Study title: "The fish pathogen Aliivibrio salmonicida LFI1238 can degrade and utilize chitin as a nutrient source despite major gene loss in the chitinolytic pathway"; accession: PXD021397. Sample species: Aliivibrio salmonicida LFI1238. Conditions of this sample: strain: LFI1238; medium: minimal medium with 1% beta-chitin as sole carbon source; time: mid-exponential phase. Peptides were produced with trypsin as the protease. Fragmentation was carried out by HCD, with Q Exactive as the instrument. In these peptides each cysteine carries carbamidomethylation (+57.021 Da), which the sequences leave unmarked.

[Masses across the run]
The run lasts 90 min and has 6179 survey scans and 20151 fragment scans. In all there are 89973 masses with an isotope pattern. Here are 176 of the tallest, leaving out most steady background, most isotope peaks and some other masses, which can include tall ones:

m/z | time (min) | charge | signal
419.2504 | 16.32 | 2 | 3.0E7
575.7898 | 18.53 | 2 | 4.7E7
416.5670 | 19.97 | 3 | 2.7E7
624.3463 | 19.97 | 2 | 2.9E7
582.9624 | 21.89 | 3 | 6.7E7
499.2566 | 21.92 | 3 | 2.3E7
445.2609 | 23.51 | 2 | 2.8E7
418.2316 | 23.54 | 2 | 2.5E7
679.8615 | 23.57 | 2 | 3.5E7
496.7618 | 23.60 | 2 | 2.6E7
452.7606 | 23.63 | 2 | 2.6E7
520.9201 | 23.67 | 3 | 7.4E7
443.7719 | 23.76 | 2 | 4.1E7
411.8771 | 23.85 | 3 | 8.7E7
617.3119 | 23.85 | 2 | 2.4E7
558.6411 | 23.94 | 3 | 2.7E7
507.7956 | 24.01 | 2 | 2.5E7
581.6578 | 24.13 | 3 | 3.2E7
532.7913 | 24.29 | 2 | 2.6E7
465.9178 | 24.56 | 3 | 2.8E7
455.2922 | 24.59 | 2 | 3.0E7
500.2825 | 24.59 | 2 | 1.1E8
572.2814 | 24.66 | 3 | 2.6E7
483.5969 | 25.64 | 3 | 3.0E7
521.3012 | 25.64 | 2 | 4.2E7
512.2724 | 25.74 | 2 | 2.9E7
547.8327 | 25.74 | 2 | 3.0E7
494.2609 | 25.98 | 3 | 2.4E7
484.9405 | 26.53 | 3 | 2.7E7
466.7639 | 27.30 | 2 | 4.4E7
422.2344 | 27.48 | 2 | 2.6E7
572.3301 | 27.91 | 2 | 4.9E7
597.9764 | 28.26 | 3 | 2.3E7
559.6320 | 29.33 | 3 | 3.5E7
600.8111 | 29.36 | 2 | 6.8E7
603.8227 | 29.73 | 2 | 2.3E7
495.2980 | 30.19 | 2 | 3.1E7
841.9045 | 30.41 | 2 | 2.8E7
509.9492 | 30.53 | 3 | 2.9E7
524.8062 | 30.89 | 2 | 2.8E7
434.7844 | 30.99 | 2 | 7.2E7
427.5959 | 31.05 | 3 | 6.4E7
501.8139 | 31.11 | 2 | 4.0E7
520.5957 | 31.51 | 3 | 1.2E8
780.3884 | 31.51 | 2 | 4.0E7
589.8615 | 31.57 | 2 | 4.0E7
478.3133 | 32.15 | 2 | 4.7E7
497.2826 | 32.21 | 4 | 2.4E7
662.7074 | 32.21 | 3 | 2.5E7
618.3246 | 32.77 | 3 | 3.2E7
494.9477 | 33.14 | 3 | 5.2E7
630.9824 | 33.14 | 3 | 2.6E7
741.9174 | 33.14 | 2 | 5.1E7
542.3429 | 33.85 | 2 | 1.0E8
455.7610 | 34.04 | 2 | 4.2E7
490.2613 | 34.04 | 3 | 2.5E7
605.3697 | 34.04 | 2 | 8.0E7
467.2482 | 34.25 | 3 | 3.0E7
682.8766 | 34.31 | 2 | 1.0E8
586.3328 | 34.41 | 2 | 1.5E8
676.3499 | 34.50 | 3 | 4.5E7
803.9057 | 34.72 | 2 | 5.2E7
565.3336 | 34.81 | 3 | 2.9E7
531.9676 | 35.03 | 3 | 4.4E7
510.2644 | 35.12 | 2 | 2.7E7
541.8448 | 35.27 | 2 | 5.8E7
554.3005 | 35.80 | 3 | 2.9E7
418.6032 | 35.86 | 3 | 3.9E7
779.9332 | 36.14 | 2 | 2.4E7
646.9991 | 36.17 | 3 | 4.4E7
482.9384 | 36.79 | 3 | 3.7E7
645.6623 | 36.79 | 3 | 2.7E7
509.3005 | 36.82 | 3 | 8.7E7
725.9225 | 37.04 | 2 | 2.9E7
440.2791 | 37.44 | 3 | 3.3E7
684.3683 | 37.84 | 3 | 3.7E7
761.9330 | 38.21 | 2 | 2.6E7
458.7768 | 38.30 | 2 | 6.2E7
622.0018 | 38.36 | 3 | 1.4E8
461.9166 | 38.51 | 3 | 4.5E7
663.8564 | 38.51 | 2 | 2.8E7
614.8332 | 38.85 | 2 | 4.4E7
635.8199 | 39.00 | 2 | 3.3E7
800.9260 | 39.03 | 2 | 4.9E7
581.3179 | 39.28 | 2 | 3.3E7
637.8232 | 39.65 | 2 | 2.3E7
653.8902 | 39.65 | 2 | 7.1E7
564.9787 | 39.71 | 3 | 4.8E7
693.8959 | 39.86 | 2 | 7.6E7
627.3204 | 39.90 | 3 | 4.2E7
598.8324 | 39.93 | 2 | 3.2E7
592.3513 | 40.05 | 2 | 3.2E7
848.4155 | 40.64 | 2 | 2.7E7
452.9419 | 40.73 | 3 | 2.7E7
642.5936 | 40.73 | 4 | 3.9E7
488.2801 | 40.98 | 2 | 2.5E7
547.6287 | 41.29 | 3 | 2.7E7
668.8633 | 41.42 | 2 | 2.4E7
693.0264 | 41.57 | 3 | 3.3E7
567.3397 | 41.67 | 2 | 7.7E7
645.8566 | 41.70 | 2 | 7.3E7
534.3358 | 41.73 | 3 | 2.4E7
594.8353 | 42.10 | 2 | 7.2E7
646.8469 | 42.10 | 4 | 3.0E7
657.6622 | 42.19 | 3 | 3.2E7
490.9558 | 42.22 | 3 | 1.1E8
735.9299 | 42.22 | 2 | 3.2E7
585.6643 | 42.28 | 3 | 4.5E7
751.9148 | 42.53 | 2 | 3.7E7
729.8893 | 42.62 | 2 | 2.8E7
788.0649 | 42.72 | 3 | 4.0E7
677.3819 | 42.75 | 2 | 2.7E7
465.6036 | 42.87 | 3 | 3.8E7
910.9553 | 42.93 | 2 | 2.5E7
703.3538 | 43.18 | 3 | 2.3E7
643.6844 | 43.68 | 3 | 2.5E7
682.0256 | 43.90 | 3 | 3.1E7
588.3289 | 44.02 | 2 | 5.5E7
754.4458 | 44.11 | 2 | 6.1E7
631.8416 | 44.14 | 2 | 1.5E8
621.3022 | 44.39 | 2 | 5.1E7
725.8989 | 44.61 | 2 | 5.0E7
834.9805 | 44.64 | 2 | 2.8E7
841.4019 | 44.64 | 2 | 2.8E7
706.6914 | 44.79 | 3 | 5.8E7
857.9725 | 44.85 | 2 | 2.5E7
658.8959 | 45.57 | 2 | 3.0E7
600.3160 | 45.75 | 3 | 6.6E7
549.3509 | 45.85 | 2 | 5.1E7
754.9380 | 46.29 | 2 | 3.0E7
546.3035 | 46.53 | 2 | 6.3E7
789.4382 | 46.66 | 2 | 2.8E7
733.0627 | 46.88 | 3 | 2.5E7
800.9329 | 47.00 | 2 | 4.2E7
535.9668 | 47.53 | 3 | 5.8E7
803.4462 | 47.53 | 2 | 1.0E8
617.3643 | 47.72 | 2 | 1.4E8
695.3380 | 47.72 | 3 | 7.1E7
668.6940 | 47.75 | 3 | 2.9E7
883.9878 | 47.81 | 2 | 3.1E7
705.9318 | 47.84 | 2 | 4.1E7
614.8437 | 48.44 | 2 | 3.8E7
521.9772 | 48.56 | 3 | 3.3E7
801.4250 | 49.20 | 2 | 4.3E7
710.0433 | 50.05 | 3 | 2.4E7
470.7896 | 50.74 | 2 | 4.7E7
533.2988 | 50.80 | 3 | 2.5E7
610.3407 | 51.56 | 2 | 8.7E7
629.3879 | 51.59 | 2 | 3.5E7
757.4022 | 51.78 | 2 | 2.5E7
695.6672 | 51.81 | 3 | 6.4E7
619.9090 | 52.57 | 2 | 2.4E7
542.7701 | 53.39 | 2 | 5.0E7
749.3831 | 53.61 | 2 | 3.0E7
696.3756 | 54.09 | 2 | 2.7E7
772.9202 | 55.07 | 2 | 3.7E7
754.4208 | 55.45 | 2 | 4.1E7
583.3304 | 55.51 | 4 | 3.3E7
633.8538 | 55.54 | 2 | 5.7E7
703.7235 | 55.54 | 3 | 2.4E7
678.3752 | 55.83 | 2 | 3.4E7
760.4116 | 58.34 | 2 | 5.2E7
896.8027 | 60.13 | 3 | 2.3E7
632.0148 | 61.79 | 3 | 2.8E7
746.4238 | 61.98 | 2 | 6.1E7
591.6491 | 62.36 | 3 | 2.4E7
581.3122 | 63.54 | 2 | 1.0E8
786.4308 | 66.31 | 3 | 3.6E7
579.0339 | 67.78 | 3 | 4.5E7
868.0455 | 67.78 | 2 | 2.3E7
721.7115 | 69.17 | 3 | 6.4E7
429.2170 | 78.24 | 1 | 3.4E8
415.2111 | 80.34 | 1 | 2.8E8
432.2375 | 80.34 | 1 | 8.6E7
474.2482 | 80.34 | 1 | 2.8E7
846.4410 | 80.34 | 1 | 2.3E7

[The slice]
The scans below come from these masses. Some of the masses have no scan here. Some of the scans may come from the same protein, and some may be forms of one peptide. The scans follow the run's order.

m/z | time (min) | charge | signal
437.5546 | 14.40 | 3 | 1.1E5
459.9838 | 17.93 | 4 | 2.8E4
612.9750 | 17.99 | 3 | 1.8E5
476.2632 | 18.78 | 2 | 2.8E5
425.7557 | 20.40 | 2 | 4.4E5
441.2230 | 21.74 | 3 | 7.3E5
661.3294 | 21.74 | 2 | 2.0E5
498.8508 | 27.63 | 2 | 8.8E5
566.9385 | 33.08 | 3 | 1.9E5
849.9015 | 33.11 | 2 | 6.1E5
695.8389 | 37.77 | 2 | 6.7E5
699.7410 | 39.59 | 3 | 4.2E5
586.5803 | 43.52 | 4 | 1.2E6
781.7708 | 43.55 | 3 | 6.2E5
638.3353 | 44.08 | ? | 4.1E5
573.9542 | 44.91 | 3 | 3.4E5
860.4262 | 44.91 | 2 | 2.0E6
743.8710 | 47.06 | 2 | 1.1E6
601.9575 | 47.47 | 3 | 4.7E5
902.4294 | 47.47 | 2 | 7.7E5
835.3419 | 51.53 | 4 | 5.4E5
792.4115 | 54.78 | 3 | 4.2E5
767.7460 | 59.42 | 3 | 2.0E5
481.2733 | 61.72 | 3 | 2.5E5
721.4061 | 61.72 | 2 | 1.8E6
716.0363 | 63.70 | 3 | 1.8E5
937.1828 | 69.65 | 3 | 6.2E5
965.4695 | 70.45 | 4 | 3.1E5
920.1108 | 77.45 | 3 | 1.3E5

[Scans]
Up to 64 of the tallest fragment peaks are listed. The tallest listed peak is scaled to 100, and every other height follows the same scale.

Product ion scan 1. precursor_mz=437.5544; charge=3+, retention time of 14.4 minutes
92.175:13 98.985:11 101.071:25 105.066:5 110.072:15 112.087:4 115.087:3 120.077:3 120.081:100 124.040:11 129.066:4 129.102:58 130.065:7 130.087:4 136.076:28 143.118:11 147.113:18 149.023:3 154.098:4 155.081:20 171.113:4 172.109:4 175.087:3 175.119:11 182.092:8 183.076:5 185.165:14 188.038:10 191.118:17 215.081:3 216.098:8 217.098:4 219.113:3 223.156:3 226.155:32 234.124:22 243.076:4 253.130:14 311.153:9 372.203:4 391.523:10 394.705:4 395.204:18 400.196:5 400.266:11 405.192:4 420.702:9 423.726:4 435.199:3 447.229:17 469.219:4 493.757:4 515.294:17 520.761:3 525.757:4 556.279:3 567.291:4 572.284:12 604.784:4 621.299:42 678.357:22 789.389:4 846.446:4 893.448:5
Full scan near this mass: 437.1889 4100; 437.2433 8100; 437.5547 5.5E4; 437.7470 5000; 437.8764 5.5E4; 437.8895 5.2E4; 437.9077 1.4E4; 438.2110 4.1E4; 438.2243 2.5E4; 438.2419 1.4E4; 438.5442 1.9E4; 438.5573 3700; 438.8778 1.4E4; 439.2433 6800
Peak labels:
* 147.113 = y1 +K
* 400.266 = y3 +RP
* 515.294 = y4 +D
* 678.357 = y5 +Y
* 893.448 = y7 +SQ
* 447.229 = y7(2+)
* 520.761 = y8(2+) +F
* 556.279 = y9(2+) +A
* 129.102 = y1-18
* 130.087 = y1-17
* 226.155 = y2-18
* 789.389 = y6-17
* 394.705 = y6-18(2+)
* 182.092 = b2-18
* 183.076 = b2-17
* 253.130 = b3-18
* 400.196 = b4-18
* 101.071 = a1
* 172.109 = a2
* 191.118 = int(AF-28)
* 216.098 = int(SQ)
* 219.113 = int(AF)
* 435.199 = int(YDR)
* 112.087 = imm R-17
* 120.081 = imm F
* 136.076 = imm Y
Rank 1: QAAFSQYDRPK - very strong, 99%
From: Aldehyde-alcohol dehydrogenase (adhE, B6ENP6)

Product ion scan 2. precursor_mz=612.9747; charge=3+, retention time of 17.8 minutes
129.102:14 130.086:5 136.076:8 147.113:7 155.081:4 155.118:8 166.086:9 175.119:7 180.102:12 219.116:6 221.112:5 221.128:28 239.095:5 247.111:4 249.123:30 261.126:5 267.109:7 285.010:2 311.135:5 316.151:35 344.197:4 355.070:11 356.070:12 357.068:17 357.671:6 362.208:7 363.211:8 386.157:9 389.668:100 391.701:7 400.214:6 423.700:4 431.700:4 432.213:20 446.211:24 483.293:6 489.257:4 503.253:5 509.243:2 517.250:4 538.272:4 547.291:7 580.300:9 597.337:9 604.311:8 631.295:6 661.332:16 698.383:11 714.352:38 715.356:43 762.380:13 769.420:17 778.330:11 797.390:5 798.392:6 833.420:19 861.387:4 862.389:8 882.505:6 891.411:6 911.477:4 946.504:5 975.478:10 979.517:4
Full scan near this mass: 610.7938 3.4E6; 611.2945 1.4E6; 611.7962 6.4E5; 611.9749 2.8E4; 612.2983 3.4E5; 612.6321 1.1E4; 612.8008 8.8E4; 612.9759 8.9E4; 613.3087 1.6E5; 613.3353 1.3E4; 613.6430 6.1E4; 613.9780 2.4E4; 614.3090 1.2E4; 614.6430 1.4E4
Peak labels:
* 147.113 = y1 +K
* 547.291 = y5
* 604.311 = y6 +G
* 661.332 = y7 +G
* 762.380 = y8 +T
* 833.420 = y9 +A
* 946.504 = y10 +L
* 267.109 = b2 +HE
* 517.250 = b4 +HI
* 631.295 = b5 +N
* 316.151 = b5(2+)
* 778.330 = b6 +M(ox)
* 389.668 = b6(2+)
* 891.411 = b7 +I
* 446.211 = b7(2+)
* 538.272 = b9(2+) +LA
* 129.102 = y1-18
* 130.086 = y1-17
* 483.293 = y5-64
* 597.337 = y7-64
* 698.383 = y8-64
* 769.420 = y9-64
* 882.505 = y10-64
* 386.157 = b3-18
* 489.257 = a4
* 155.081 = int(GP)
* 219.116 = int(M(ox)V-28)
* 247.111 = int(M(ox)V)
* 261.126 = int(M(ox)I)
Rank 1: HEHINM(ox)ILATGGPGM(ox)VK - very strong, 99%
From: Aldehyde-alcohol dehydrogenase (adhE, B6ENP6)

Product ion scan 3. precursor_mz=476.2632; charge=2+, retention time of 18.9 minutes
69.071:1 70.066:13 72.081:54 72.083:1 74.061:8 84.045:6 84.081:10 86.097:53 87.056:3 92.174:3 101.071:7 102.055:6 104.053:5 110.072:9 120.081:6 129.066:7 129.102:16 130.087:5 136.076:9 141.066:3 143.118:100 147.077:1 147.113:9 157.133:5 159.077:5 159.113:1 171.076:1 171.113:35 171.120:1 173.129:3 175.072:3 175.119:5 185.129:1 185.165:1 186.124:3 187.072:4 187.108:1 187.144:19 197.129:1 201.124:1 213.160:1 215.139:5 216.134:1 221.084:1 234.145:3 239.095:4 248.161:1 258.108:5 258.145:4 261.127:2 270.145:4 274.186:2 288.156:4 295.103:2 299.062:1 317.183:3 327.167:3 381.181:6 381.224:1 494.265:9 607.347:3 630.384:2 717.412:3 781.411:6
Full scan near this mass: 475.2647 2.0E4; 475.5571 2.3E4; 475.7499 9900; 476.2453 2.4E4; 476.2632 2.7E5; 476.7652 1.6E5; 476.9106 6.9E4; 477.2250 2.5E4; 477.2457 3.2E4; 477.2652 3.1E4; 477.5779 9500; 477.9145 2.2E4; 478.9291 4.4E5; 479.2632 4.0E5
Peak labels:
* 147.113 = y1 +K
* 234.145 = y2 +S
* 381.181 = y3 +M(ox)
* 494.265 = y4 +L
* 607.347 = y5 +I
* 781.411 = y7 +SS
* 171.113 = b2 +AV
* 258.145 = b3 +S
* 129.102 = y1-18
* 130.087 = y1-17
* 216.134 = y2-18
* 317.183 = y3-64
* 630.384 = y6-64
* 717.412 = y7-64
* 327.167 = b4-18
* 143.118 = a2
* 147.077 = int(SS-28)
* 159.113 = int(VS-28)
* 173.129 = int(SI-28)
* 175.072 = int(SS)
* 187.108 = int(VS)
* 201.124 = int(SI)
* 261.127 = int(LM(ox))
* 270.145 = int(SSI-18)
* 288.156 = int(SSI)
* 72.081 = imm V
* 84.081 = imm K-17
* 86.097 = imm L/I
* 104.053 = imm M
Rank 1: AVSSILM(ox)SK - very strong, 99%
From: Aldehyde-alcohol dehydrogenase (adhE, B6ENP6)

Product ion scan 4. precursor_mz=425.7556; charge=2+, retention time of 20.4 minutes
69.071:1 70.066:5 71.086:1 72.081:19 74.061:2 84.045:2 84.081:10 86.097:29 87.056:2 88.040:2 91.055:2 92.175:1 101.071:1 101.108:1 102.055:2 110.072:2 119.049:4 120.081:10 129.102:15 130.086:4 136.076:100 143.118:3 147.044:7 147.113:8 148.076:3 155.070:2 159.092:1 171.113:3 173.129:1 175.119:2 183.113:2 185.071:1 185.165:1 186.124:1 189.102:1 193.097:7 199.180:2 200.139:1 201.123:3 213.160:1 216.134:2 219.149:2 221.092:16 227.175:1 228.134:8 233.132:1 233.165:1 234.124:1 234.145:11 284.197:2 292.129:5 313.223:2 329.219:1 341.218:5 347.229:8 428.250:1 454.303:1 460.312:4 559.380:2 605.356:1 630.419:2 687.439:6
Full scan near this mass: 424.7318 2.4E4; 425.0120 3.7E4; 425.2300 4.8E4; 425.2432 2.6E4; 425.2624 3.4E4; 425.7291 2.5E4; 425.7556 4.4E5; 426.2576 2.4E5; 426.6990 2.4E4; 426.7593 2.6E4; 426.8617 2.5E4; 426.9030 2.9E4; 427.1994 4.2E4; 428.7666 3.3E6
Peak labels:
* 147.113 = y1 +K
* 234.145 = y2 +S
* 347.229 = y3 +L
* 460.312 = y4 +I
* 559.380 = y5 +V
* 630.419 = y6 +A
* 687.439 = y7 +G
* 221.092 = b2 +YG
* 292.129 = b3 +A
* 129.102 = y1-18
* 130.086 = y1-17
* 216.134 = y2-18
* 329.219 = y3-18
* 193.097 = a2
* 143.118 = int(AV-28)
* 171.113 = int(AV)
* 173.129 = int(LS-28)
* 183.113 = int(LS-18)
* 185.165 = int(VI-28)
* 199.180 = int(IL-28)
* 201.123 = int(LS)
* 213.160 = int(VI)
* 227.175 = int(IL)
* 228.134 = int(GAV)
* 284.197 = int(AVI)
* 341.218 = int(GAVI)
* 72.081 = imm V
* 84.081 = imm K-17
* 86.097 = imm L/I
* 101.108 = imm K
* 136.076 = imm Y
Rank 1: YGAVILSK - very strong, 99%
From: Aldehyde-alcohol dehydrogenase (adhE, B6ENP6)

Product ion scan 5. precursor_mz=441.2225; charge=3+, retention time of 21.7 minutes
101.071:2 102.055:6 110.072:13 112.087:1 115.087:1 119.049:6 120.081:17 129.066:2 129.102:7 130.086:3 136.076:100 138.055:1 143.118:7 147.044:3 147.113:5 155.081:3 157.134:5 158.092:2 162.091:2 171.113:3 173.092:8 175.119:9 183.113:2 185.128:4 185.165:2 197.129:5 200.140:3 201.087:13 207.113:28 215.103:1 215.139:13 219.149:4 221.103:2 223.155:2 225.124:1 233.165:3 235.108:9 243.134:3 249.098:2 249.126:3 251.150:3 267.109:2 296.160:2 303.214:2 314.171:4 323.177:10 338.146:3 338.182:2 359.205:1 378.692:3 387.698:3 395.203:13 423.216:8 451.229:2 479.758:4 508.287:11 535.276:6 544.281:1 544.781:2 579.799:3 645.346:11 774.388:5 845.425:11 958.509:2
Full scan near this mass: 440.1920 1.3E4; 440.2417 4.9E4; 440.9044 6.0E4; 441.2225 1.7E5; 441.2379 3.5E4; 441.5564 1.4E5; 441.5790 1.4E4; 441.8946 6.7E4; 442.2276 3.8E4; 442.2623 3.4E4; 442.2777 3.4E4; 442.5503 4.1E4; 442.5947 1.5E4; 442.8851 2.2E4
Peak labels:
* 175.119 = y1 +R
* 338.182 = y2 +Y
* 395.203 = y3 +G
* 508.287 = y4 +L
* 645.346 = y5 +H
* 323.177 = y5(2+)
* 774.388 = y6 +E
* 387.698 = y6(2+)
* 845.425 = y7 +A
* 423.216 = y7(2+)
* 958.509 = y8 +I
* 479.758 = y8(2+)
* 544.281 = y9(2+) +E
* 579.799 = y10(2+) +A
* 235.108 = b2 +YA
* 158.092 = y1-17
* 378.692 = y6-18(2+)
* 535.276 = y9-18(2+)
* 207.113 = a2
* 143.118 = int(LG-28)
* 157.134 = int(IA-28)
* 171.113 = int(LG)
* 173.092 = int(AE-28)
* 185.128 = int(IA)
* 201.087 = int(AE)
* 215.139 = int(EI-28)
* 223.155 = int(HL-28)
* 225.124 = int(EI-18)
* 243.134 = int(EI)
* 249.098 = int(EH-18)
* 251.150 = int(HL)
* 267.109 = int(EH)
* 296.160 = int(AEI-18)
* 314.171 = int(AEI)
* 338.146 = int(AEH)
* 451.229 = int(IAEH)
* 102.055 = imm E
* 110.072 = imm H
* 112.087 = imm R-17
* 136.076 = imm Y
* 544.781 = y9(2+)+i
Rank 1: YAEIAEHLGYR - very strong, 99%
From: Aldehyde-alcohol dehydrogenase (adhE, B6ENP6)

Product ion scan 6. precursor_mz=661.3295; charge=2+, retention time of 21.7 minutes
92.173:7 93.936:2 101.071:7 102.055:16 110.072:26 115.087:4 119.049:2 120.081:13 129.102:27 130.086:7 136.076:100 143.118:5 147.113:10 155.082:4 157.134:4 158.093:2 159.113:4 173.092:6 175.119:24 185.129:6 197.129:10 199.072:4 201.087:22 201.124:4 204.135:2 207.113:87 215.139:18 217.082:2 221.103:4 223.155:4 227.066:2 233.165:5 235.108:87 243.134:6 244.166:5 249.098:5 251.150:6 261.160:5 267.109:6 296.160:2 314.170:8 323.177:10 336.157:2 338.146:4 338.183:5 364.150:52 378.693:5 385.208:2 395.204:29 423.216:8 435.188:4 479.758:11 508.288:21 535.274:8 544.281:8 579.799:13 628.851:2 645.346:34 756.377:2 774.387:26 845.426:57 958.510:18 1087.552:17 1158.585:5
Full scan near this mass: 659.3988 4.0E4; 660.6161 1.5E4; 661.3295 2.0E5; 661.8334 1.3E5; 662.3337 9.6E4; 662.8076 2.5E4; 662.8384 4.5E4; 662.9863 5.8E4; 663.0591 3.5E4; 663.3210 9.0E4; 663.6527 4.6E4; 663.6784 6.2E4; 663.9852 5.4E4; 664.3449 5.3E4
Same neutral mass as scan 5, in a different charge state and at about the same time. Shared peaks include scan 5's y5(2+), y6, y7, y7(2+), y8, y8(2+), y9(2+) and y10(2+).
Peak labels:
* 175.119 = y1 +R
* 338.183 = y2 +Y
* 395.204 = y3 +G
* 508.288 = y4 +L
* 645.346 = y5 +H
* 323.177 = y5(2+)
* 774.387 = y6 +E
* 845.426 = y7 +A
* 423.216 = y7(2+)
* 958.510 = y8 +I
* 479.758 = y8(2+)
* 1087.552 = y9 +E
* 544.281 = y9(2+)
* 1158.585 = y10 +A
* 579.799 = y10(2+)
* 235.108 = b2 +YA
* 364.150 = b3 +E
* 158.093 = y1-17
* 756.377 = y6-18
* 378.693 = y6-18(2+)
* 535.274 = y9-18(2+)
* 207.113 = a2
* 336.157 = a3
* 157.134 = int(IA-28)
* 173.092 = int(AE-28)
* 185.129 = int(IA)
* 201.087 = int(AE)
* 215.139 = int(EI-28)
* 223.155 = int(HL-28)
* 243.134 = int(EI)
* 249.098 = int(EH-18)
* 251.150 = int(HL)
* 267.109 = int(EH)
* 296.160 = int(AEI-18)
* 314.170 = int(AEI)
* 338.146 = int(AEH)
* 385.208 = int(AEIA)
* 102.055 = imm E
* 110.072 = imm H
* 136.076 = imm Y
Rank 1: YAEIAEHLGYR - very strong, 99%
From: Aldehyde-alcohol dehydrogenase (adhE, B6ENP6)

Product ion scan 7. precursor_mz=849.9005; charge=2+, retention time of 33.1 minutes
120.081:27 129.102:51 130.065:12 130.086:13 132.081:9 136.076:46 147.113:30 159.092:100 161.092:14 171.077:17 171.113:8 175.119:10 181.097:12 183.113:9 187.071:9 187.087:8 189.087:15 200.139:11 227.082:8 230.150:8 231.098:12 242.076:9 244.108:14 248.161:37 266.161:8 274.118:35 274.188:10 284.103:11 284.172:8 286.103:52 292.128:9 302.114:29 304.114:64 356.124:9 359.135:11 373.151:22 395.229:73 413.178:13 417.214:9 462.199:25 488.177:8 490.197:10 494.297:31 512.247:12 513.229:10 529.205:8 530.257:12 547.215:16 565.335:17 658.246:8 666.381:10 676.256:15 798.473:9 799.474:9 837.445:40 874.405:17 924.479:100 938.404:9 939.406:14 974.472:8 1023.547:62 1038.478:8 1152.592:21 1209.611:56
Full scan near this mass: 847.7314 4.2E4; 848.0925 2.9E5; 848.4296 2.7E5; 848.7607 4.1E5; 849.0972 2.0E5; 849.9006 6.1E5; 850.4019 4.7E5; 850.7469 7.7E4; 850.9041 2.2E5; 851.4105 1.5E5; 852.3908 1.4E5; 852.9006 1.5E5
Peak labels:
* 147.113 = y1 +K
* 248.161 = y2 +T
* 395.229 = y3 +F
* 494.297 = y4 +V
* 565.335 = y5 +A
* 666.381 = y6 +T
* 837.445 = y8 +GN
* 924.479 = y9 +S
* 1023.547 = y10 +V
* 1152.592 = y11 +E
* 1209.611 = y12 +G
* 189.087 = b2 +TS
* 304.114 = b3 +D
* 490.197 = b4 +W
* 547.215 = b5 +G
* 676.256 = b6 +E
* 129.102 = y1-18
* 130.086 = y1-17
* 230.150 = y2-18
* 171.077 = b2-18
* 286.103 = b3-18
* 529.205 = b5-18
* 658.246 = b6-18
* 161.092 = a2
* 462.199 = a4
* 171.113 = int(AV)
* 187.071 = int(GE)
* 244.108 = int(WG)
* 274.118 = int(DW-28)
* 302.114 = int(DW)
* 359.135 = int(DWG)
* 373.151 = int(WGE)
* 488.177 = int(DWGE)
* 120.081 = imm F
* 159.092 = imm W
Rank 1: TSDWGEVSGNTAVFTK - very strong, 99%
From: Cadherin-like domain-containing protein (VSAL_II0054, B6EQ41)

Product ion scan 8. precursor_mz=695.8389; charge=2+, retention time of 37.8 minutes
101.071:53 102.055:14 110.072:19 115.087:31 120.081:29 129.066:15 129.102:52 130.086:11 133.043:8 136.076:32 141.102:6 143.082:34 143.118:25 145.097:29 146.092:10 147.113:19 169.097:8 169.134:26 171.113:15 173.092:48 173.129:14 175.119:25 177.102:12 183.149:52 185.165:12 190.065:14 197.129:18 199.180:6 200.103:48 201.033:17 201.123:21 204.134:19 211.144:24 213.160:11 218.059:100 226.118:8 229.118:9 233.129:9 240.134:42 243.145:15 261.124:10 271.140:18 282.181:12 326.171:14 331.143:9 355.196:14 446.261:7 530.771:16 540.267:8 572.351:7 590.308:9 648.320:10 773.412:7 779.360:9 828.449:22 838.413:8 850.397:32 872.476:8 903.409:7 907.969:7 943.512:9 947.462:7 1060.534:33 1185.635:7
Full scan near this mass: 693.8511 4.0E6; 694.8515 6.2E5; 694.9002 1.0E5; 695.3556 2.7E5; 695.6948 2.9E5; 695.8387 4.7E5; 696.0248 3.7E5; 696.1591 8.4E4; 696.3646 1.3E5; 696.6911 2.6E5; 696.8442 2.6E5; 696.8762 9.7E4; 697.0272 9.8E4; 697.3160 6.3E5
Peak labels:
* 147.113 = y1 +K
* 204.134 = y2 +G
* 446.261 = y4 +LE
* 648.320 = y6 +SD
* 779.360 = y7 +M
* 850.397 = y8 +A
* 1060.534 = y10 +PI
* 530.771 = y10(2+)
* 218.059 = b2 +GC
* 331.143 = b3 +L
* 129.102 = y1-18
* 130.086 = y1-17
* 190.065 = a2
* 282.181 = int(PIA)
* 102.055 = imm E
* 133.043 = imm C(cam)
Rank 1: GCLPIAMSDLEGK - very strong, 99%
From: Aldehyde-alcohol dehydrogenase (adhE, B6ENP6)

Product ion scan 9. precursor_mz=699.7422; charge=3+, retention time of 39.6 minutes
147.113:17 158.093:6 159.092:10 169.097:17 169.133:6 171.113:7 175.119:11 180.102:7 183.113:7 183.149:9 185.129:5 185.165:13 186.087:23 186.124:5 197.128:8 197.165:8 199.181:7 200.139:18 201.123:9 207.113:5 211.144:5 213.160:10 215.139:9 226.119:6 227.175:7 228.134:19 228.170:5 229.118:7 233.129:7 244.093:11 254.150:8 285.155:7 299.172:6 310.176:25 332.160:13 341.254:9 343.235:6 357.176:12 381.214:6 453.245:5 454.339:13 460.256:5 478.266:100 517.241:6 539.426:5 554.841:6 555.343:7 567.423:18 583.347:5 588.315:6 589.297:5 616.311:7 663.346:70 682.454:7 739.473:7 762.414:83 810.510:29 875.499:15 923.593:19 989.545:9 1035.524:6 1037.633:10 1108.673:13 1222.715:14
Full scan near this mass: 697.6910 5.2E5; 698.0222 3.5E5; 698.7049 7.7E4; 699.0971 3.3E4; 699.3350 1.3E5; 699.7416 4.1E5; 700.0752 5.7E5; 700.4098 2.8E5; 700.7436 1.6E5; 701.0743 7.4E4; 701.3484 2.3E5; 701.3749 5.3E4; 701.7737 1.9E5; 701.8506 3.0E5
Peak labels:
* 147.113 = y1 +K
* 310.176 = y2 +Y
* 381.214 = y3 +A
* 478.266 = y4 +P
* 663.346 = y6 +GQ
* 762.414 = y7 +V
* 875.499 = y8 +I
* 989.545 = y9 +N
* 228.170 = b2 +KV
* 341.254 = b3 +L
* 454.339 = b4 +L
* 567.423 = b5 +I
* 682.454 = b6 +D
* 739.473 = b7 +G
* 810.510 = b8 +A
* 923.593 = b9 +L
* 1037.633 = b10 +N
* 1108.673 = b11 +A
* 554.841 = b11(2+)
* 1222.715 = b12 +N
* 460.256 = y4-18
* 589.297 = y5-17
* 211.144 = b2-17
* 539.426 = a5
* 158.093 = int(NA-28)
* 169.097 = int(PA)
* 185.129 = int(AL)
* 185.165 = int(VL-28)
* 186.087 = int(NA)
* 199.181 = int(LL-28)
* 200.139 = int(LN-28)
* 201.123 = int(ID-28)
* 213.160 = int(VL)
* 226.119 = int(QP)
* 227.175 = int(LL)
* 228.134 = int(LN)
* 229.118 = int(ID)
* 244.093 = int(DGA)
* 285.155 = int(VGQ)
* 299.172 = int(ALN)
* 332.160 = int(PAY)
* 357.176 = int(IDGA)
* 555.343 = b11(2+)+i
Rank 1: KVLLIDGALNANIVGQPAYK - very strong, 99%
From: Aldehyde-alcohol dehydrogenase (adhE, B6ENP6)

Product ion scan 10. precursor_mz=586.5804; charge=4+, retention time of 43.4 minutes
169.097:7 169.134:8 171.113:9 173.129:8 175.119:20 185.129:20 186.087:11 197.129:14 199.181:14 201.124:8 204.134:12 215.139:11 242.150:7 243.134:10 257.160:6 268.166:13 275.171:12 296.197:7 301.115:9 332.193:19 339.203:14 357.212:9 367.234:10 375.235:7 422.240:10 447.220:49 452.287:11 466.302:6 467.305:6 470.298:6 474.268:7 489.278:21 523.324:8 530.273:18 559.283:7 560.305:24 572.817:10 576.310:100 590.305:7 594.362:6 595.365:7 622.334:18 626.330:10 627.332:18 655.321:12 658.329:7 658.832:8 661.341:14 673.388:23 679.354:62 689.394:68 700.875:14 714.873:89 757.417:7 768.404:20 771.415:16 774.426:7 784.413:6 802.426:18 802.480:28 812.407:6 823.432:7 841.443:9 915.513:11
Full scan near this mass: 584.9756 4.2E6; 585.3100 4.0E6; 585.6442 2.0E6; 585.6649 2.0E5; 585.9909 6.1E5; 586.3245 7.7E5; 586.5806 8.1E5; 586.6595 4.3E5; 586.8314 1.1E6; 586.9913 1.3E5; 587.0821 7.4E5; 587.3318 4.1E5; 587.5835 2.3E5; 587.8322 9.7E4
Peak labels:
* 175.119 = y1 +R
* 375.235 = y3 +TV
* 489.278 = y4 +N
* 576.310 = y5 +S
* 689.394 = y6 +I
* 802.480 = y7 +L
* 171.113 = b2 +LG
* 242.150 = b3 +A
* 655.321 = b6 +EFH
* 768.404 = b7 +I
* 530.273 = b10(2+) +PHG
* 622.334 = b12(2+) +LA
* 679.354 = b13(2+) +N
* 714.873 = b14(2+) +A
* 771.415 = b15(2+) +L
* 257.160 = y2-17
* 559.283 = y5-17
* 173.129 = int(IS-28)
* 185.129 = int(LA)
* 186.087 = int(AN)
* 201.124 = int(IS)
* 590.305 = int(PHGLAN)
Rank 1: LGAEFHIPHGLANALLISNTVR - very strong, 99%
From: Aldehyde-alcohol dehydrogenase (adhE, B6ENP6)

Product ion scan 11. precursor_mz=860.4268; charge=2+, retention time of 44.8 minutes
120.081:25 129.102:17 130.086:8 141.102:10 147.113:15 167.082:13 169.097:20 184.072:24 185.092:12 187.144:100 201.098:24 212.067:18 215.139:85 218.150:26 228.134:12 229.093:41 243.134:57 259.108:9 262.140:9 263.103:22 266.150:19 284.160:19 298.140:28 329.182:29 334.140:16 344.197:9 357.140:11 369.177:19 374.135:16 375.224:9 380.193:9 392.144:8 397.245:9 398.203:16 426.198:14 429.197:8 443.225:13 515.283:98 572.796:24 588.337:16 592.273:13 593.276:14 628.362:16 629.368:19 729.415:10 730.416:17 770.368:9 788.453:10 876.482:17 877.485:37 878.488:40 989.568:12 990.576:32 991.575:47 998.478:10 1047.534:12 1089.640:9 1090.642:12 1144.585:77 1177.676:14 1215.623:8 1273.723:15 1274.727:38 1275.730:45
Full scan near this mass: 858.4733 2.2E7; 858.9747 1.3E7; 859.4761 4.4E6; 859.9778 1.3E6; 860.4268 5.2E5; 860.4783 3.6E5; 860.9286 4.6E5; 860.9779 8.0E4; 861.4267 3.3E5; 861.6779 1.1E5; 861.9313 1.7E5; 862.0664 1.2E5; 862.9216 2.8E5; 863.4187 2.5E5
Peak labels:
* 147.113 = y1 +K
* 262.140 = y2 +D
* 375.224 = y3 +L
* 588.337 = y6 +GGV
* 788.453 = y8 +SL
* 1047.534 = y11 +GSD
* 1144.585 = y12 +P
* 572.796 = y12(2+)
* 1215.623 = y13 +A
* 243.134 = b2 +LE
* 129.102 = y1-18
* 130.086 = y1-17
* 215.139 = a2
* 228.134 = int(LGG)
* 334.140 = int(FDA)
* 357.140 = int(PGSD)
* 374.135 = int(EFD-18)
* 392.144 = int(EFD)
* 120.081 = imm F
Rank 1: LEFDAPGSDSLGGVLDK - very strong, 99%
From: Cadherin-like domain-containing protein (VSAL_II0054, B6EQ41)

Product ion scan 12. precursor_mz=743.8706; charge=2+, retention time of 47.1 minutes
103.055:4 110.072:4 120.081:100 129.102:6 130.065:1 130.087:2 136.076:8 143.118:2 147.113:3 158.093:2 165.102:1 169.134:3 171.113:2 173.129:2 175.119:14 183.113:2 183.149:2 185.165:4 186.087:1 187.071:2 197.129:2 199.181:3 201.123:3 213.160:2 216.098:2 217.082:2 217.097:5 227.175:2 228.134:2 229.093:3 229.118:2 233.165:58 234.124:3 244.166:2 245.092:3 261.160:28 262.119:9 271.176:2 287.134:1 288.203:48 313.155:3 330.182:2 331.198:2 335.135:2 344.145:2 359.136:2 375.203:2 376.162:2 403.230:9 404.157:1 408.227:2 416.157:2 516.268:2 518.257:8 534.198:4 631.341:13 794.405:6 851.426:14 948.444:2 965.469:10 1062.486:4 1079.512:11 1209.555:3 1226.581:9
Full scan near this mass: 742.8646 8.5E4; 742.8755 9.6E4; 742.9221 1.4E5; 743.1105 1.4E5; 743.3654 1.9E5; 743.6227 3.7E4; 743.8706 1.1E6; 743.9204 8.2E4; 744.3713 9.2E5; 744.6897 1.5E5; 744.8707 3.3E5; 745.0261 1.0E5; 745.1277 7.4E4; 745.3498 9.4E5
Peak labels:
* 175.119 = y1 +R
* 288.203 = y2 +L
* 403.230 = y3 +D
* 518.257 = y4 +D
* 631.341 = y5 +I
* 794.405 = y6 +Y
* 851.426 = y7 +G
* 965.469 = y8 +N
* 1079.512 = y9 +N
* 1226.581 = y10 +F
* 261.160 = b2 +FL
* 408.227 = b3 +F
* 158.093 = y1-17
* 271.176 = y2-17
* 948.444 = y8-17
* 1062.486 = y9-17
* 1209.555 = y10-17
* 233.165 = a2
* 201.123 = int(ID-28)
* 229.093 = int(NN)
* 229.118 = int(ID)
* 234.124 = int(FN-28)
* 262.119 = int(FN)
* 335.135 = int(NGY)
* 344.145 = int(IDD)
* 375.203 = int(LFN)
* 376.162 = int(FNN)
* 120.081 = imm F
* 136.076 = imm Y
Rank 1: FLFNNGYIDDLR - very strong, 99%
From: Aldehyde-alcohol dehydrogenase (adhE, B6ENP6)

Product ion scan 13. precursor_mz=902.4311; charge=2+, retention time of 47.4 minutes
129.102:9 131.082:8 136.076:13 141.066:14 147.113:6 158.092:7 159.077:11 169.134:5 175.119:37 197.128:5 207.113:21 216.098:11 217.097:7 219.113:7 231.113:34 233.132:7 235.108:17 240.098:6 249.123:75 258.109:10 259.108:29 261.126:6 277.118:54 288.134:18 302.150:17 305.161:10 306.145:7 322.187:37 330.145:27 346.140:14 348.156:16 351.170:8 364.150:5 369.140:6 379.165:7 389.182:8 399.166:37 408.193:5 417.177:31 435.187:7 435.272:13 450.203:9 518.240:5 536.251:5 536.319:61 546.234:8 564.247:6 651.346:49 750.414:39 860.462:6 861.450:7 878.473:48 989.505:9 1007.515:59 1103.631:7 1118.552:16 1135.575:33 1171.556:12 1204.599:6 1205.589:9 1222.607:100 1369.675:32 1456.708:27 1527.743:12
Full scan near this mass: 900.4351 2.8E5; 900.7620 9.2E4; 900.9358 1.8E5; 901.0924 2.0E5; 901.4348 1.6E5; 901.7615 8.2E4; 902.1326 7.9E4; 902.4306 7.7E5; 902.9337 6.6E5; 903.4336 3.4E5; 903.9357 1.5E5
Peak labels:
* 175.119 = y1 +R
* 322.187 = y2 +F
* 435.272 = y3 +I
* 536.319 = y4 +T
* 651.346 = y5 +D
* 750.414 = y6 +V
* 878.473 = y7 +Q
* 1007.515 = y8 +E
* 1135.575 = y9 +Q
* 1222.607 = y10 +S
* 1369.675 = y11 +F
* 1456.708 = y12 +S
* 1527.743 = y13 +A
* 277.118 = b2 +EF
* 348.156 = b3 +A
* 435.187 = b4 +S
* 158.092 = y1-17
* 305.161 = y2-17
* 860.462 = y7-18
* 861.450 = y7-17
* 989.505 = y8-18
* 1118.552 = y9-17
* 1204.599 = y10-18
* 1205.589 = y10-17
* 259.108 = b2-18
* 330.145 = b3-18
* 417.177 = b4-18
* 564.247 = b5-18
* 249.123 = a2
* 131.082 = int(AS-28)
* 141.066 = int(AS-18)
* 159.077 = int(AS)
* 207.113 = int(SF-28)
* 216.098 = int(SQ)
* 217.097 = int(SF-18)
* 219.113 = int(FA)
* 235.108 = int(SF)
* 240.098 = int(QE-18)
* 258.109 = int(QE)
* 288.134 = int(FAS-18)
* 306.145 = int(FAS)
Rank 1: EFASFSQEQVDTIFR - very strong, 99%
From: Aldehyde-alcohol dehydrogenase (adhE, B6ENP6)

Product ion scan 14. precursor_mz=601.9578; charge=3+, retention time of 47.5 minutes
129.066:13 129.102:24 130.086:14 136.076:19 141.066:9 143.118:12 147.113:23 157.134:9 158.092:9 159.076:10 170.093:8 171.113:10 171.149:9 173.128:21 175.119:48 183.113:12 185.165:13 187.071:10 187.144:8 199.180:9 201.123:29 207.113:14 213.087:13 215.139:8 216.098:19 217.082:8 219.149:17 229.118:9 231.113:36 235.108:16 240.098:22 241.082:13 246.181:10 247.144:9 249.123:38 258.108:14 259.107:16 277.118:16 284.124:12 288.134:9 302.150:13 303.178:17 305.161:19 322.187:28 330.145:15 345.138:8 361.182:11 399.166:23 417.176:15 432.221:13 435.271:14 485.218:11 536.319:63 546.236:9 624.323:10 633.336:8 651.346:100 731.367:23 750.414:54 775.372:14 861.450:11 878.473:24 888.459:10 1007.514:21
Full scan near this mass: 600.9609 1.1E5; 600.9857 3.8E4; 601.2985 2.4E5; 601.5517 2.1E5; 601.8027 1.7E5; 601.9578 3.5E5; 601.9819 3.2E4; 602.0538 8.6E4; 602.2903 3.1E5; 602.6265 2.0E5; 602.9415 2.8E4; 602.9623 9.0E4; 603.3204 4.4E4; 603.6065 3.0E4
Same neutral mass as scan 13, in a different charge state and at about the same time. The peaks in common include that scan's y1, y2, y3, y4, y5, y6, y7 and y8.
Peak labels:
* 175.119 = y1 +R
* 322.187 = y2 +F
* 435.271 = y3 +I
* 536.319 = y4 +T
* 651.346 = y5 +D
* 750.414 = y6 +V
* 878.473 = y7 +Q
* 1007.514 = y8 +E
* 277.118 = b2 +EF
* 158.092 = y1-17
* 305.161 = y2-17
* 633.336 = y5-18
* 861.450 = y7-17
* 259.107 = b2-18
* 330.145 = b3-18
* 417.176 = b4-18
* 249.123 = a2
* 141.066 = int(AS-18)
* 159.076 = int(AS)
* 187.144 = int(TI-28)
* 207.113 = int(SF-28)
* 215.139 = int(TI)
* 216.098 = int(SQ)
* 217.082 = int(DT)
* 235.108 = int(SF)
* 240.098 = int(QE-18)
* 258.108 = int(QE)
* 345.138 = int(SQE)
Rank 1: EFASFSQEQVDTIFR - very strong, 99%
From: Aldehyde-alcohol dehydrogenase (adhE, B6ENP6)

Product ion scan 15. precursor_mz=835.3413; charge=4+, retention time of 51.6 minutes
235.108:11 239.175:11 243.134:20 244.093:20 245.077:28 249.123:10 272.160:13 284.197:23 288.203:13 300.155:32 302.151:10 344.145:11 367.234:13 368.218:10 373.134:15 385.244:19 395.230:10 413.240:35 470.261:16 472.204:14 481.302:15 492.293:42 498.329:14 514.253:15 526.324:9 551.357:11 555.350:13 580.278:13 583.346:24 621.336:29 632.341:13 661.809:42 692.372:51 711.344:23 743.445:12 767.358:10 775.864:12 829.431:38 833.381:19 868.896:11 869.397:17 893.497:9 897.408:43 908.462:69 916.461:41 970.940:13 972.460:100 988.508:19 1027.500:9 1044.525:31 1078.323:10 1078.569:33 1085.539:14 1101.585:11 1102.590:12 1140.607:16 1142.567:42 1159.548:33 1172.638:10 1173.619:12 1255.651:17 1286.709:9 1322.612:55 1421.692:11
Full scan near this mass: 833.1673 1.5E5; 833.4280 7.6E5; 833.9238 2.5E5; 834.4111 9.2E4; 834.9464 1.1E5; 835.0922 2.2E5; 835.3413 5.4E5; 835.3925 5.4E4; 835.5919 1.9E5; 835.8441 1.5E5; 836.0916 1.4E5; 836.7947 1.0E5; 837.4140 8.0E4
Peak labels: none made
Rank 1: not identified
Some peaks fit a peptide that may have been co-isolated: IGLELGLPYNM(ox)LYR (2+, m/z 834.44): b3 284.197, b4 413.240, b5 526.324, b6 583.346, y7 972.460, y8 1085.539, y9 1142.567, y10 1255.651

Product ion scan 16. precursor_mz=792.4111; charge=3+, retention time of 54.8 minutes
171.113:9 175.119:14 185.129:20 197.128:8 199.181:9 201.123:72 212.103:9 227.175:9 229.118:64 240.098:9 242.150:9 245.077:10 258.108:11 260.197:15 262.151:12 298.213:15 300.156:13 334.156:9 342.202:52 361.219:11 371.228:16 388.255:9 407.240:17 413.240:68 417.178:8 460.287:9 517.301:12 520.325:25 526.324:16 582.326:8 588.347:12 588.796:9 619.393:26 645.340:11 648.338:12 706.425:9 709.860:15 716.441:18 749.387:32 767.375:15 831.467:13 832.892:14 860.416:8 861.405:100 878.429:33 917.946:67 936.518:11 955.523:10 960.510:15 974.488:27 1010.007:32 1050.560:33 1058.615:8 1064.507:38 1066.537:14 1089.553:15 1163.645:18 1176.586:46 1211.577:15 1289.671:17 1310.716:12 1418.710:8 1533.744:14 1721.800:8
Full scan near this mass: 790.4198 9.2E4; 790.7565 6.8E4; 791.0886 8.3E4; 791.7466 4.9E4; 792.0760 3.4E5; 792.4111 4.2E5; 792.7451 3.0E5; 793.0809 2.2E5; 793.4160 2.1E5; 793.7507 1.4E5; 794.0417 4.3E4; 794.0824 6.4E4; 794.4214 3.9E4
Peak labels: none made
Rank 1: unknown
Some peaks fit a peptide that may have been co-isolated: VAVHLVSTENLFWETMEQLK (3+, m/z 792.08): b2 171.113, y2 260.197, y3 388.255, b4 407.240, y4 517.301, b5 520.325, b6 619.393, y5 648.338, b7 706.425, y6 749.387, y7 878.429, b9 936.518, b10 1050.560, y8 1064.507, b11 1163.645, y9 1211.577, b12 1310.716

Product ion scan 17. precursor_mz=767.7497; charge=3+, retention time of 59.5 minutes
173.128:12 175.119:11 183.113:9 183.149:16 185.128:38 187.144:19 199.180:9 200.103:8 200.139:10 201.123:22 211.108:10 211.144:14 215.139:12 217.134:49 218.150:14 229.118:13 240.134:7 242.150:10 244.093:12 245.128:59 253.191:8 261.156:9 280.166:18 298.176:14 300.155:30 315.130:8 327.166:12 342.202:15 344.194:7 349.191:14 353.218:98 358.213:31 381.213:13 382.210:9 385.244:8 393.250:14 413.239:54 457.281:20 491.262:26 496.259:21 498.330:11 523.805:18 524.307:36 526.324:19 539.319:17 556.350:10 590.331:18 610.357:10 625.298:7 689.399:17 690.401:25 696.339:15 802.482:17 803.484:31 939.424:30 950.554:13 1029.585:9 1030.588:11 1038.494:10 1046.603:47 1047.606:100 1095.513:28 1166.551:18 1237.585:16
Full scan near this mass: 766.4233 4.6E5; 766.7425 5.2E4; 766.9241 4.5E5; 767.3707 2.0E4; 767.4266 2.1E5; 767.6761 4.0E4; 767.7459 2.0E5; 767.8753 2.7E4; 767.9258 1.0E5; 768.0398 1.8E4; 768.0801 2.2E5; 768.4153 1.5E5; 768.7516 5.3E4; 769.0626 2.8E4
Peak labels:
* 218.150 = y2 +AK
* 349.191 = y3 +M
* 496.259 = y4 +F
* 625.298 = y5 +E
* 696.339 = y6 +A
* 939.424 = y8 +NE
* 1038.494 = y9 +V
* 1095.513 = y10 +G
* 1166.551 = y11 +A
* 1237.585 = y12 +A
* 185.128 = b2 +IA
* 413.239 = b4 +LD
* 526.324 = b5 +I
* 200.139 = y2-18
* 201.123 = y2-17
* 1047.606 = b10-17
* 385.244 = a4
* 498.330 = a5
* 200.103 = int(AAG)
* 280.166 = int(PLS-18)
* 298.176 = int(PLS)
* 300.155 = int(ALD)
* 315.130 = int(NEA)
* 342.202 = int(LDI)
* 539.319 = int(PLSIQ)
* 610.357 = int(PLSIQA)
Rank 1: IALDIPLSIQAAGVNEAEFMAK - strong, 90%
From: Aldehyde-alcohol dehydrogenase (adhE, B6ENP6)

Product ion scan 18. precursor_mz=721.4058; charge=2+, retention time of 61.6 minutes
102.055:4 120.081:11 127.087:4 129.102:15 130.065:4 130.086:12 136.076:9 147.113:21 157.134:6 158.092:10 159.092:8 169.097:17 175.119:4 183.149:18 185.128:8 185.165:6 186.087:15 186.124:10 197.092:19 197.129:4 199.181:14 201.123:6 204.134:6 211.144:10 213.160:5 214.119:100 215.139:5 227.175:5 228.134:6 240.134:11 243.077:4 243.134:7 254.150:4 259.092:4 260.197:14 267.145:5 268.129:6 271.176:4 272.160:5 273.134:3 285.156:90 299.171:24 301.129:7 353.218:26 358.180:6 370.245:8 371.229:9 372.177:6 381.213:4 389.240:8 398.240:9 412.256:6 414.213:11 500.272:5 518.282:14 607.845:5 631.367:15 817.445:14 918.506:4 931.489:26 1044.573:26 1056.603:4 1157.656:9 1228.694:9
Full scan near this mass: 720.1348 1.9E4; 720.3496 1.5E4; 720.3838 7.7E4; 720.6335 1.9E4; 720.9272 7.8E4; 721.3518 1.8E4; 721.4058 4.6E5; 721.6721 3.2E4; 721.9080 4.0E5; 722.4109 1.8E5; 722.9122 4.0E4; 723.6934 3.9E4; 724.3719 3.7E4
Peak labels:
* 147.113 = y1 +K
* 260.197 = y2 +L
* 389.240 = y3 +E
* 518.282 = y4 +E
* 631.367 = y5 +L
* 817.445 = y6 +W
* 931.489 = y7 +N
* 1044.573 = y8 +L
* 1157.656 = y9 +L
* 1228.694 = y10 +A
* 214.119 = b2 +VN
* 285.156 = b3 +A
* 398.240 = b4 +L
* 129.102 = y1-18
* 130.086 = y1-17
* 371.229 = y3-18
* 500.272 = y4-18
* 197.092 = b2-17
* 267.145 = b3-18
* 268.129 = b3-17
* 381.213 = b4-17
* 186.124 = a2
* 370.245 = a4
* 157.134 = int(AL-28)
* 158.092 = int(NA-28)
* 185.128 = int(AL)
* 186.087 = int(NA)
* 199.181 = int(LL-28)
* 215.139 = int(LE-28)
* 227.175 = int(LL)
* 228.134 = int(LN)
* 243.134 = int(LE)
* 259.092 = int(EE)
* 273.134 = int(NW-28)
* 299.171 = int(NAL)
* 301.129 = int(NW)
* 372.177 = int(LEE)
* 412.256 = int(NALL)
* 414.213 = int(LNW)
* 102.055 = imm E
* 159.092 = imm W
Rank 1: VNALLNWLEELK - very strong, 99%
From: Aldehyde-alcohol dehydrogenase (adhE, B6ENP6)

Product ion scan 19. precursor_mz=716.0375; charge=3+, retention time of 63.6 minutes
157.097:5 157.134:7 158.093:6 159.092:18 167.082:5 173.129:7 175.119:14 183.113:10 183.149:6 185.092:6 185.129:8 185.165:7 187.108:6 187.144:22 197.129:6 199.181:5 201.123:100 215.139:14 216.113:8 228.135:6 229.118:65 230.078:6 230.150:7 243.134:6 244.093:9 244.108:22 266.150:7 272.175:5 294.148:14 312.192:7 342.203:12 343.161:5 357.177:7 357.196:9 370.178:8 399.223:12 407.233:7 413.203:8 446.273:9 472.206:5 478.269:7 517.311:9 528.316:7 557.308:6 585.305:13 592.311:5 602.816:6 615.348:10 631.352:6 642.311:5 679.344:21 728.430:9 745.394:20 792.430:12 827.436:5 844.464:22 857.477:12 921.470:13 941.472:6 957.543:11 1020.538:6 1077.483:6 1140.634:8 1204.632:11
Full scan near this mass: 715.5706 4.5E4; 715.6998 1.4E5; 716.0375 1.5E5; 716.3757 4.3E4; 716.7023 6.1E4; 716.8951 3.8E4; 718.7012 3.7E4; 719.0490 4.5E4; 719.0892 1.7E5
Peak labels:
* 294.148 = y2 +M(ox)K
* 407.233 = y3 +L
* 478.269 = y4 +A
* 592.311 = y5 +N
* 679.344 = y6 +S
* 792.430 = y7 +L
* 921.470 = y8 +E
* 1020.538 = y9 +V
* 1204.632 = y11 +PS
* 602.816 = y11(2+)
* 229.118 = b2 +DI
* 342.203 = b3 +I
* 399.223 = b4 +G
* 585.305 = b5 +W
* 941.472 = b8 +IDQ
* 230.150 = y2-64
* 528.316 = y5-64
* 615.348 = y6-64
* 728.430 = y7-64
* 857.477 = y8-64
* 1140.634 = y11-64
* 201.123 = a2
* 557.308 = a5
* 157.097 = int(PS-28)
* 157.134 = int(AL-28)
* 167.082 = int(PS-18)
* 185.092 = int(PS)
* 185.129 = int(AL)
* 187.108 = int(SV)
* 215.139 = int(EL-28)
* 216.113 = int(GW-28)
* 243.134 = int(EL)
* 244.093 = int(DQ)
* 244.108 = int(GW)
* 357.177 = int(IDQ)
* 413.203 = int(PSVE)
* 159.092 = imm W
Rank 1: DIIGWIDQPSVELSNALM(ox)K via the M+1 peak - very strong, 99%
From: Aldehyde-alcohol dehydrogenase (adhE, B6ENP6)

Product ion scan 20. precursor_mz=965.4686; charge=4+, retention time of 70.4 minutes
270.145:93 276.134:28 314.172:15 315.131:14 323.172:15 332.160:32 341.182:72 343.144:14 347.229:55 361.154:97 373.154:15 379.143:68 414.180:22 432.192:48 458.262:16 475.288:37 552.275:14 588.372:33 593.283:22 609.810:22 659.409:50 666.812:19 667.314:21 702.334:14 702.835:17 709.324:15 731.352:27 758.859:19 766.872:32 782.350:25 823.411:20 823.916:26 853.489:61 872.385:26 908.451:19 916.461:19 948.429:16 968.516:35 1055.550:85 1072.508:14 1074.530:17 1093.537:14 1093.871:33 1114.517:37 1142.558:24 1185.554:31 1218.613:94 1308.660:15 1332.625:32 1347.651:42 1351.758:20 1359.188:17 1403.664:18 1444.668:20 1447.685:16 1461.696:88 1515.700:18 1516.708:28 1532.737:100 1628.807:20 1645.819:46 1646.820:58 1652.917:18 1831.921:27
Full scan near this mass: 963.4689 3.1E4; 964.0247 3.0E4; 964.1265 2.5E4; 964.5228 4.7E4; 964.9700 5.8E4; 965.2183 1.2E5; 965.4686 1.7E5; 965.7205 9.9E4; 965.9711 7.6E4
Peak labels:
* 347.229 = y3 +SLK
* 475.288 = y4 +Q
* 588.372 = y5 +L
* 659.409 = y6 +A
* 853.489 = y8 +GH
* 968.516 = y9 +D
* 1055.550 = y10 +S
* 1218.613 = y11 +Y
* 609.810 = y11(2+)
* 1347.651 = y12 +E
* 1461.696 = y13 +N
* 731.352 = y13(2+)
* 1532.737 = y14 +A
* 766.872 = y14(2+)
* 1645.819 = y15 +L
* 823.411 = y15(2+)
* 1831.921 = y17 +SV
* 916.461 = y17(2+)
* 1074.530 = y30(3+)
* 1093.537 = y31(3+) +G
* 1142.558 = y32(3+) +F
* 361.154 = b3 +SLC
* 432.192 = b4 +A
* 458.262 = y4-17
* 1444.668 = y13-17
* 1515.700 = y14-17
* 343.144 = b3-18
* 414.180 = b4-18
* 276.134 = int(AFG)
* 314.172 = int(ALE)
* 315.131 = int(ANE)
* 379.143 = int(CAF)
* 823.916 = y15(2+)+i
* 1093.871 = y31(3+)+i
* 1516.708 = y14-17+i
* 1646.820 = y15+i
Rank 1: SLCAFGGYDAVTHALEAYVSVLANEYSDGHALQSLK via the M+2 peak - strong, 90%
From: Aldehyde-alcohol dehydrogenase (adhE, B6ENP6)

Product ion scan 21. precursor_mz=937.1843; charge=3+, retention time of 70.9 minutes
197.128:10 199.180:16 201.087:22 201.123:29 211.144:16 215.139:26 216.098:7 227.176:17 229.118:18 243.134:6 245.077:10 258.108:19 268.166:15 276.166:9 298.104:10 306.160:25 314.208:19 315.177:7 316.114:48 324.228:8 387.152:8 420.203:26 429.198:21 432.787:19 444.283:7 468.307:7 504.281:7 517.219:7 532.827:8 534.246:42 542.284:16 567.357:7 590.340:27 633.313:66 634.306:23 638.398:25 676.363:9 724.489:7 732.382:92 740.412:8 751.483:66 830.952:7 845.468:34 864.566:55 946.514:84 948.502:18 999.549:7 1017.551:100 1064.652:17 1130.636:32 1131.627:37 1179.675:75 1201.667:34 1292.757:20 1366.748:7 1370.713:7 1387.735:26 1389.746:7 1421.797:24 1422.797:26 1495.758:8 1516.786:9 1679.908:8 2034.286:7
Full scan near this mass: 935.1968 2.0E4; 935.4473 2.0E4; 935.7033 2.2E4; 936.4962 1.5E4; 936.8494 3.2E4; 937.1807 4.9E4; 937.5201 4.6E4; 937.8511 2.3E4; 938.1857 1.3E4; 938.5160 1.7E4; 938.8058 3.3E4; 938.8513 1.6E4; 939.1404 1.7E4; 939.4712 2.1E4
Peak labels: none made
Rank 1: no peptide assigned
Some peaks fit a peptide that may have been co-isolated: ASRPLLIIAEDIEGEALATLVVNNMR (3+, m/z 936.85): y2 306.160, b3 315.177, y3 420.203, y4 534.246, y5 633.313, b6 638.398, y6 732.382, b7 751.483, y7 845.468, b8 864.566, y8 946.514, y9 1017.551, b10 1064.652, y10 1130.636, b11 1179.675, y11 1201.667, b12 1292.757, y13 1387.735, b13 1421.797, y14 1516.786

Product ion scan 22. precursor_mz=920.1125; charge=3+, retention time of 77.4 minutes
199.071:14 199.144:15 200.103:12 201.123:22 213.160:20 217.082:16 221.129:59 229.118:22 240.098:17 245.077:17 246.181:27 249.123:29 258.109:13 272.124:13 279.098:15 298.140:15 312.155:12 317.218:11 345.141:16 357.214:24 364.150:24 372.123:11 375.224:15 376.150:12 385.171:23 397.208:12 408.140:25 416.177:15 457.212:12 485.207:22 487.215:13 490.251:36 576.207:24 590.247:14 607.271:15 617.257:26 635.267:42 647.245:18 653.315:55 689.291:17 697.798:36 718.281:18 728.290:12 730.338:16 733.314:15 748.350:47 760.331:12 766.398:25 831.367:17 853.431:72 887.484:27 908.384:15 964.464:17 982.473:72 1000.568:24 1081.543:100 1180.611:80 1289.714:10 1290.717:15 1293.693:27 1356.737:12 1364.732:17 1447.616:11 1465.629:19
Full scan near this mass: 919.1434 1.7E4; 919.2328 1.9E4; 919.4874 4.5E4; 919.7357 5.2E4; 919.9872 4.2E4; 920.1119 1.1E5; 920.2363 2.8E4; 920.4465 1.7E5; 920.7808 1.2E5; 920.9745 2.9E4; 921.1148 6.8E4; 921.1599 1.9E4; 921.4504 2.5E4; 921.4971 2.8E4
Peak labels:
* 246.181 = y2 +VK
* 375.224 = y3 +E
* 490.251 = y4 +D
* 653.315 = y5 +Y
* 766.398 = y6 +I
* 853.431 = y7 +S
* 982.473 = y8 +E
* 1081.543 = y9 +V
* 1180.611 = y10 +V
* 1293.693 = y11 +I
* 1364.732 = y12 +A
* 249.123 = b2 +TF
* 364.150 = b3 +D
* 635.267 = b6 +N(deam)GV
* 748.350 = b7 +I
* 908.384 = b8 +C
* 1465.629 = b14
* 357.214 = y3-18
* 964.464 = y8-18
* 617.257 = b6-18
* 730.338 = b7-18
* 1447.616 = b14-18
* 221.129 = a2
* 607.271 = a6
* 199.071 = int(SE-18)
* 199.144 = int(VV)
* 200.103 = int(QA)
* 201.123 = int(SI)
* 213.160 = int(VI)
* 217.082 = int(SE)
* 229.118 = int(VE)
* 240.098 = int(EQ-18)
* 245.077 = int(DE)
* 258.109 = int(EQ)
* 272.124 = int(N(deam)GV)
* 279.098 = int(YD)
* 345.141 = int(SEQ)
* 408.140 = int(YDE)
* 416.177 = int(ASEQ)
Rank 1: TFDN(deam)GVICASEQAAIVVESIYDEVK - strong, 95%
From: Aldehyde-alcohol dehydrogenase (adhE, B6ENP6)

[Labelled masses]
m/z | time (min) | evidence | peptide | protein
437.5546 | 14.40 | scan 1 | QAAFSQYDRPK | adhE
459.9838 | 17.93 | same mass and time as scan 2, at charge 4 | HEHINM(ox)ILATGGPGM(ox)VK | adhE
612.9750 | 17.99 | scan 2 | HEHINM(ox)ILATGGPGM(ox)VK | adhE
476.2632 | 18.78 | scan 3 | AVSSILM(ox)SK | adhE
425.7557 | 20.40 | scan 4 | YGAVILSK | adhE
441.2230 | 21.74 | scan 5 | YAEIAEHLGYR | adhE
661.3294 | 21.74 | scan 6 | YAEIAEHLGYR | adhE
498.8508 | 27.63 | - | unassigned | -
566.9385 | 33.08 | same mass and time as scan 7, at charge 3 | TSDWGEVSGNTAVFTK | Cadherin-like domain-containing protein (B6EQ41)
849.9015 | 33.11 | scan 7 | TSDWGEVSGNTAVFTK | Cadherin-like domain-containing protein (B6EQ41)
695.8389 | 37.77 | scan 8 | GCLPIAMSDLEGK | adhE
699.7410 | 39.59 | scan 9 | KVLLIDGALNANIVGQPAYK | adhE
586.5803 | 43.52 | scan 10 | LGAEFHIPHGLANALLISNTVR | adhE
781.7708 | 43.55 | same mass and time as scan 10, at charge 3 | LGAEFHIPHGLANALLISNTVR | adhE
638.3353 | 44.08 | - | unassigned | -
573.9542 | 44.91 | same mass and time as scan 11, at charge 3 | LEFDAPGSDSLGGVLDK | Cadherin-like domain-containing protein (B6EQ41)
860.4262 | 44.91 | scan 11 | LEFDAPGSDSLGGVLDK | Cadherin-like domain-containing protein (B6EQ41)
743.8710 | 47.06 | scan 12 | FLFNNGYIDDLR | adhE
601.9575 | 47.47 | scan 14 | EFASFSQEQVDTIFR | adhE
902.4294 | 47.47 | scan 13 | EFASFSQEQVDTIFR | adhE
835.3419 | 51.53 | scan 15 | unassigned | -
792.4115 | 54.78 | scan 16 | unassigned | -
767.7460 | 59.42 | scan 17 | IALDIPLSIQAAGVNEAEFMAK | adhE
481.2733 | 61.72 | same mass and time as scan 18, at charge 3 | VNALLNWLEELK | adhE
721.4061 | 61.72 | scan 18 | VNALLNWLEELK | adhE
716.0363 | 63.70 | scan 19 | DIIGWIDQPSVELSNALM(ox)K via the M+1 peak | adhE
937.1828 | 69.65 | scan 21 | unassigned | -
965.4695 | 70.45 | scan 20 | SLCAFGGYDAVTHALEAYVSVLANEYSDGHALQSLK via the M+2 peak | adhE
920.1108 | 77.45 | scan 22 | TFDN(deam)GVICASEQAAIVVESIYDEVK | adhE

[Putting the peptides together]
- Scans 1, 2, 3, 4, 5, 6, 8, 9, 10, 12, 13, 14, 17, 18, 19, 20 and 22: 15 peptides of Aldehyde-alcohol dehydrogenase (adhE, B6ENP6). These scans cover residues 22-36, 165-200, 230-263, 269-276, 284-303, 465-477, 487-498, 643-678, 727-748, 758-768, 773-783 and 791-824 of its 883 residues.
- Scans 7 and 11: 2 peptides of Cadherin-like domain-containing protein (VSAL_II0054, B6EQ41). These scans cover residues 499-514 and 1214-1230 of its 2353 residues.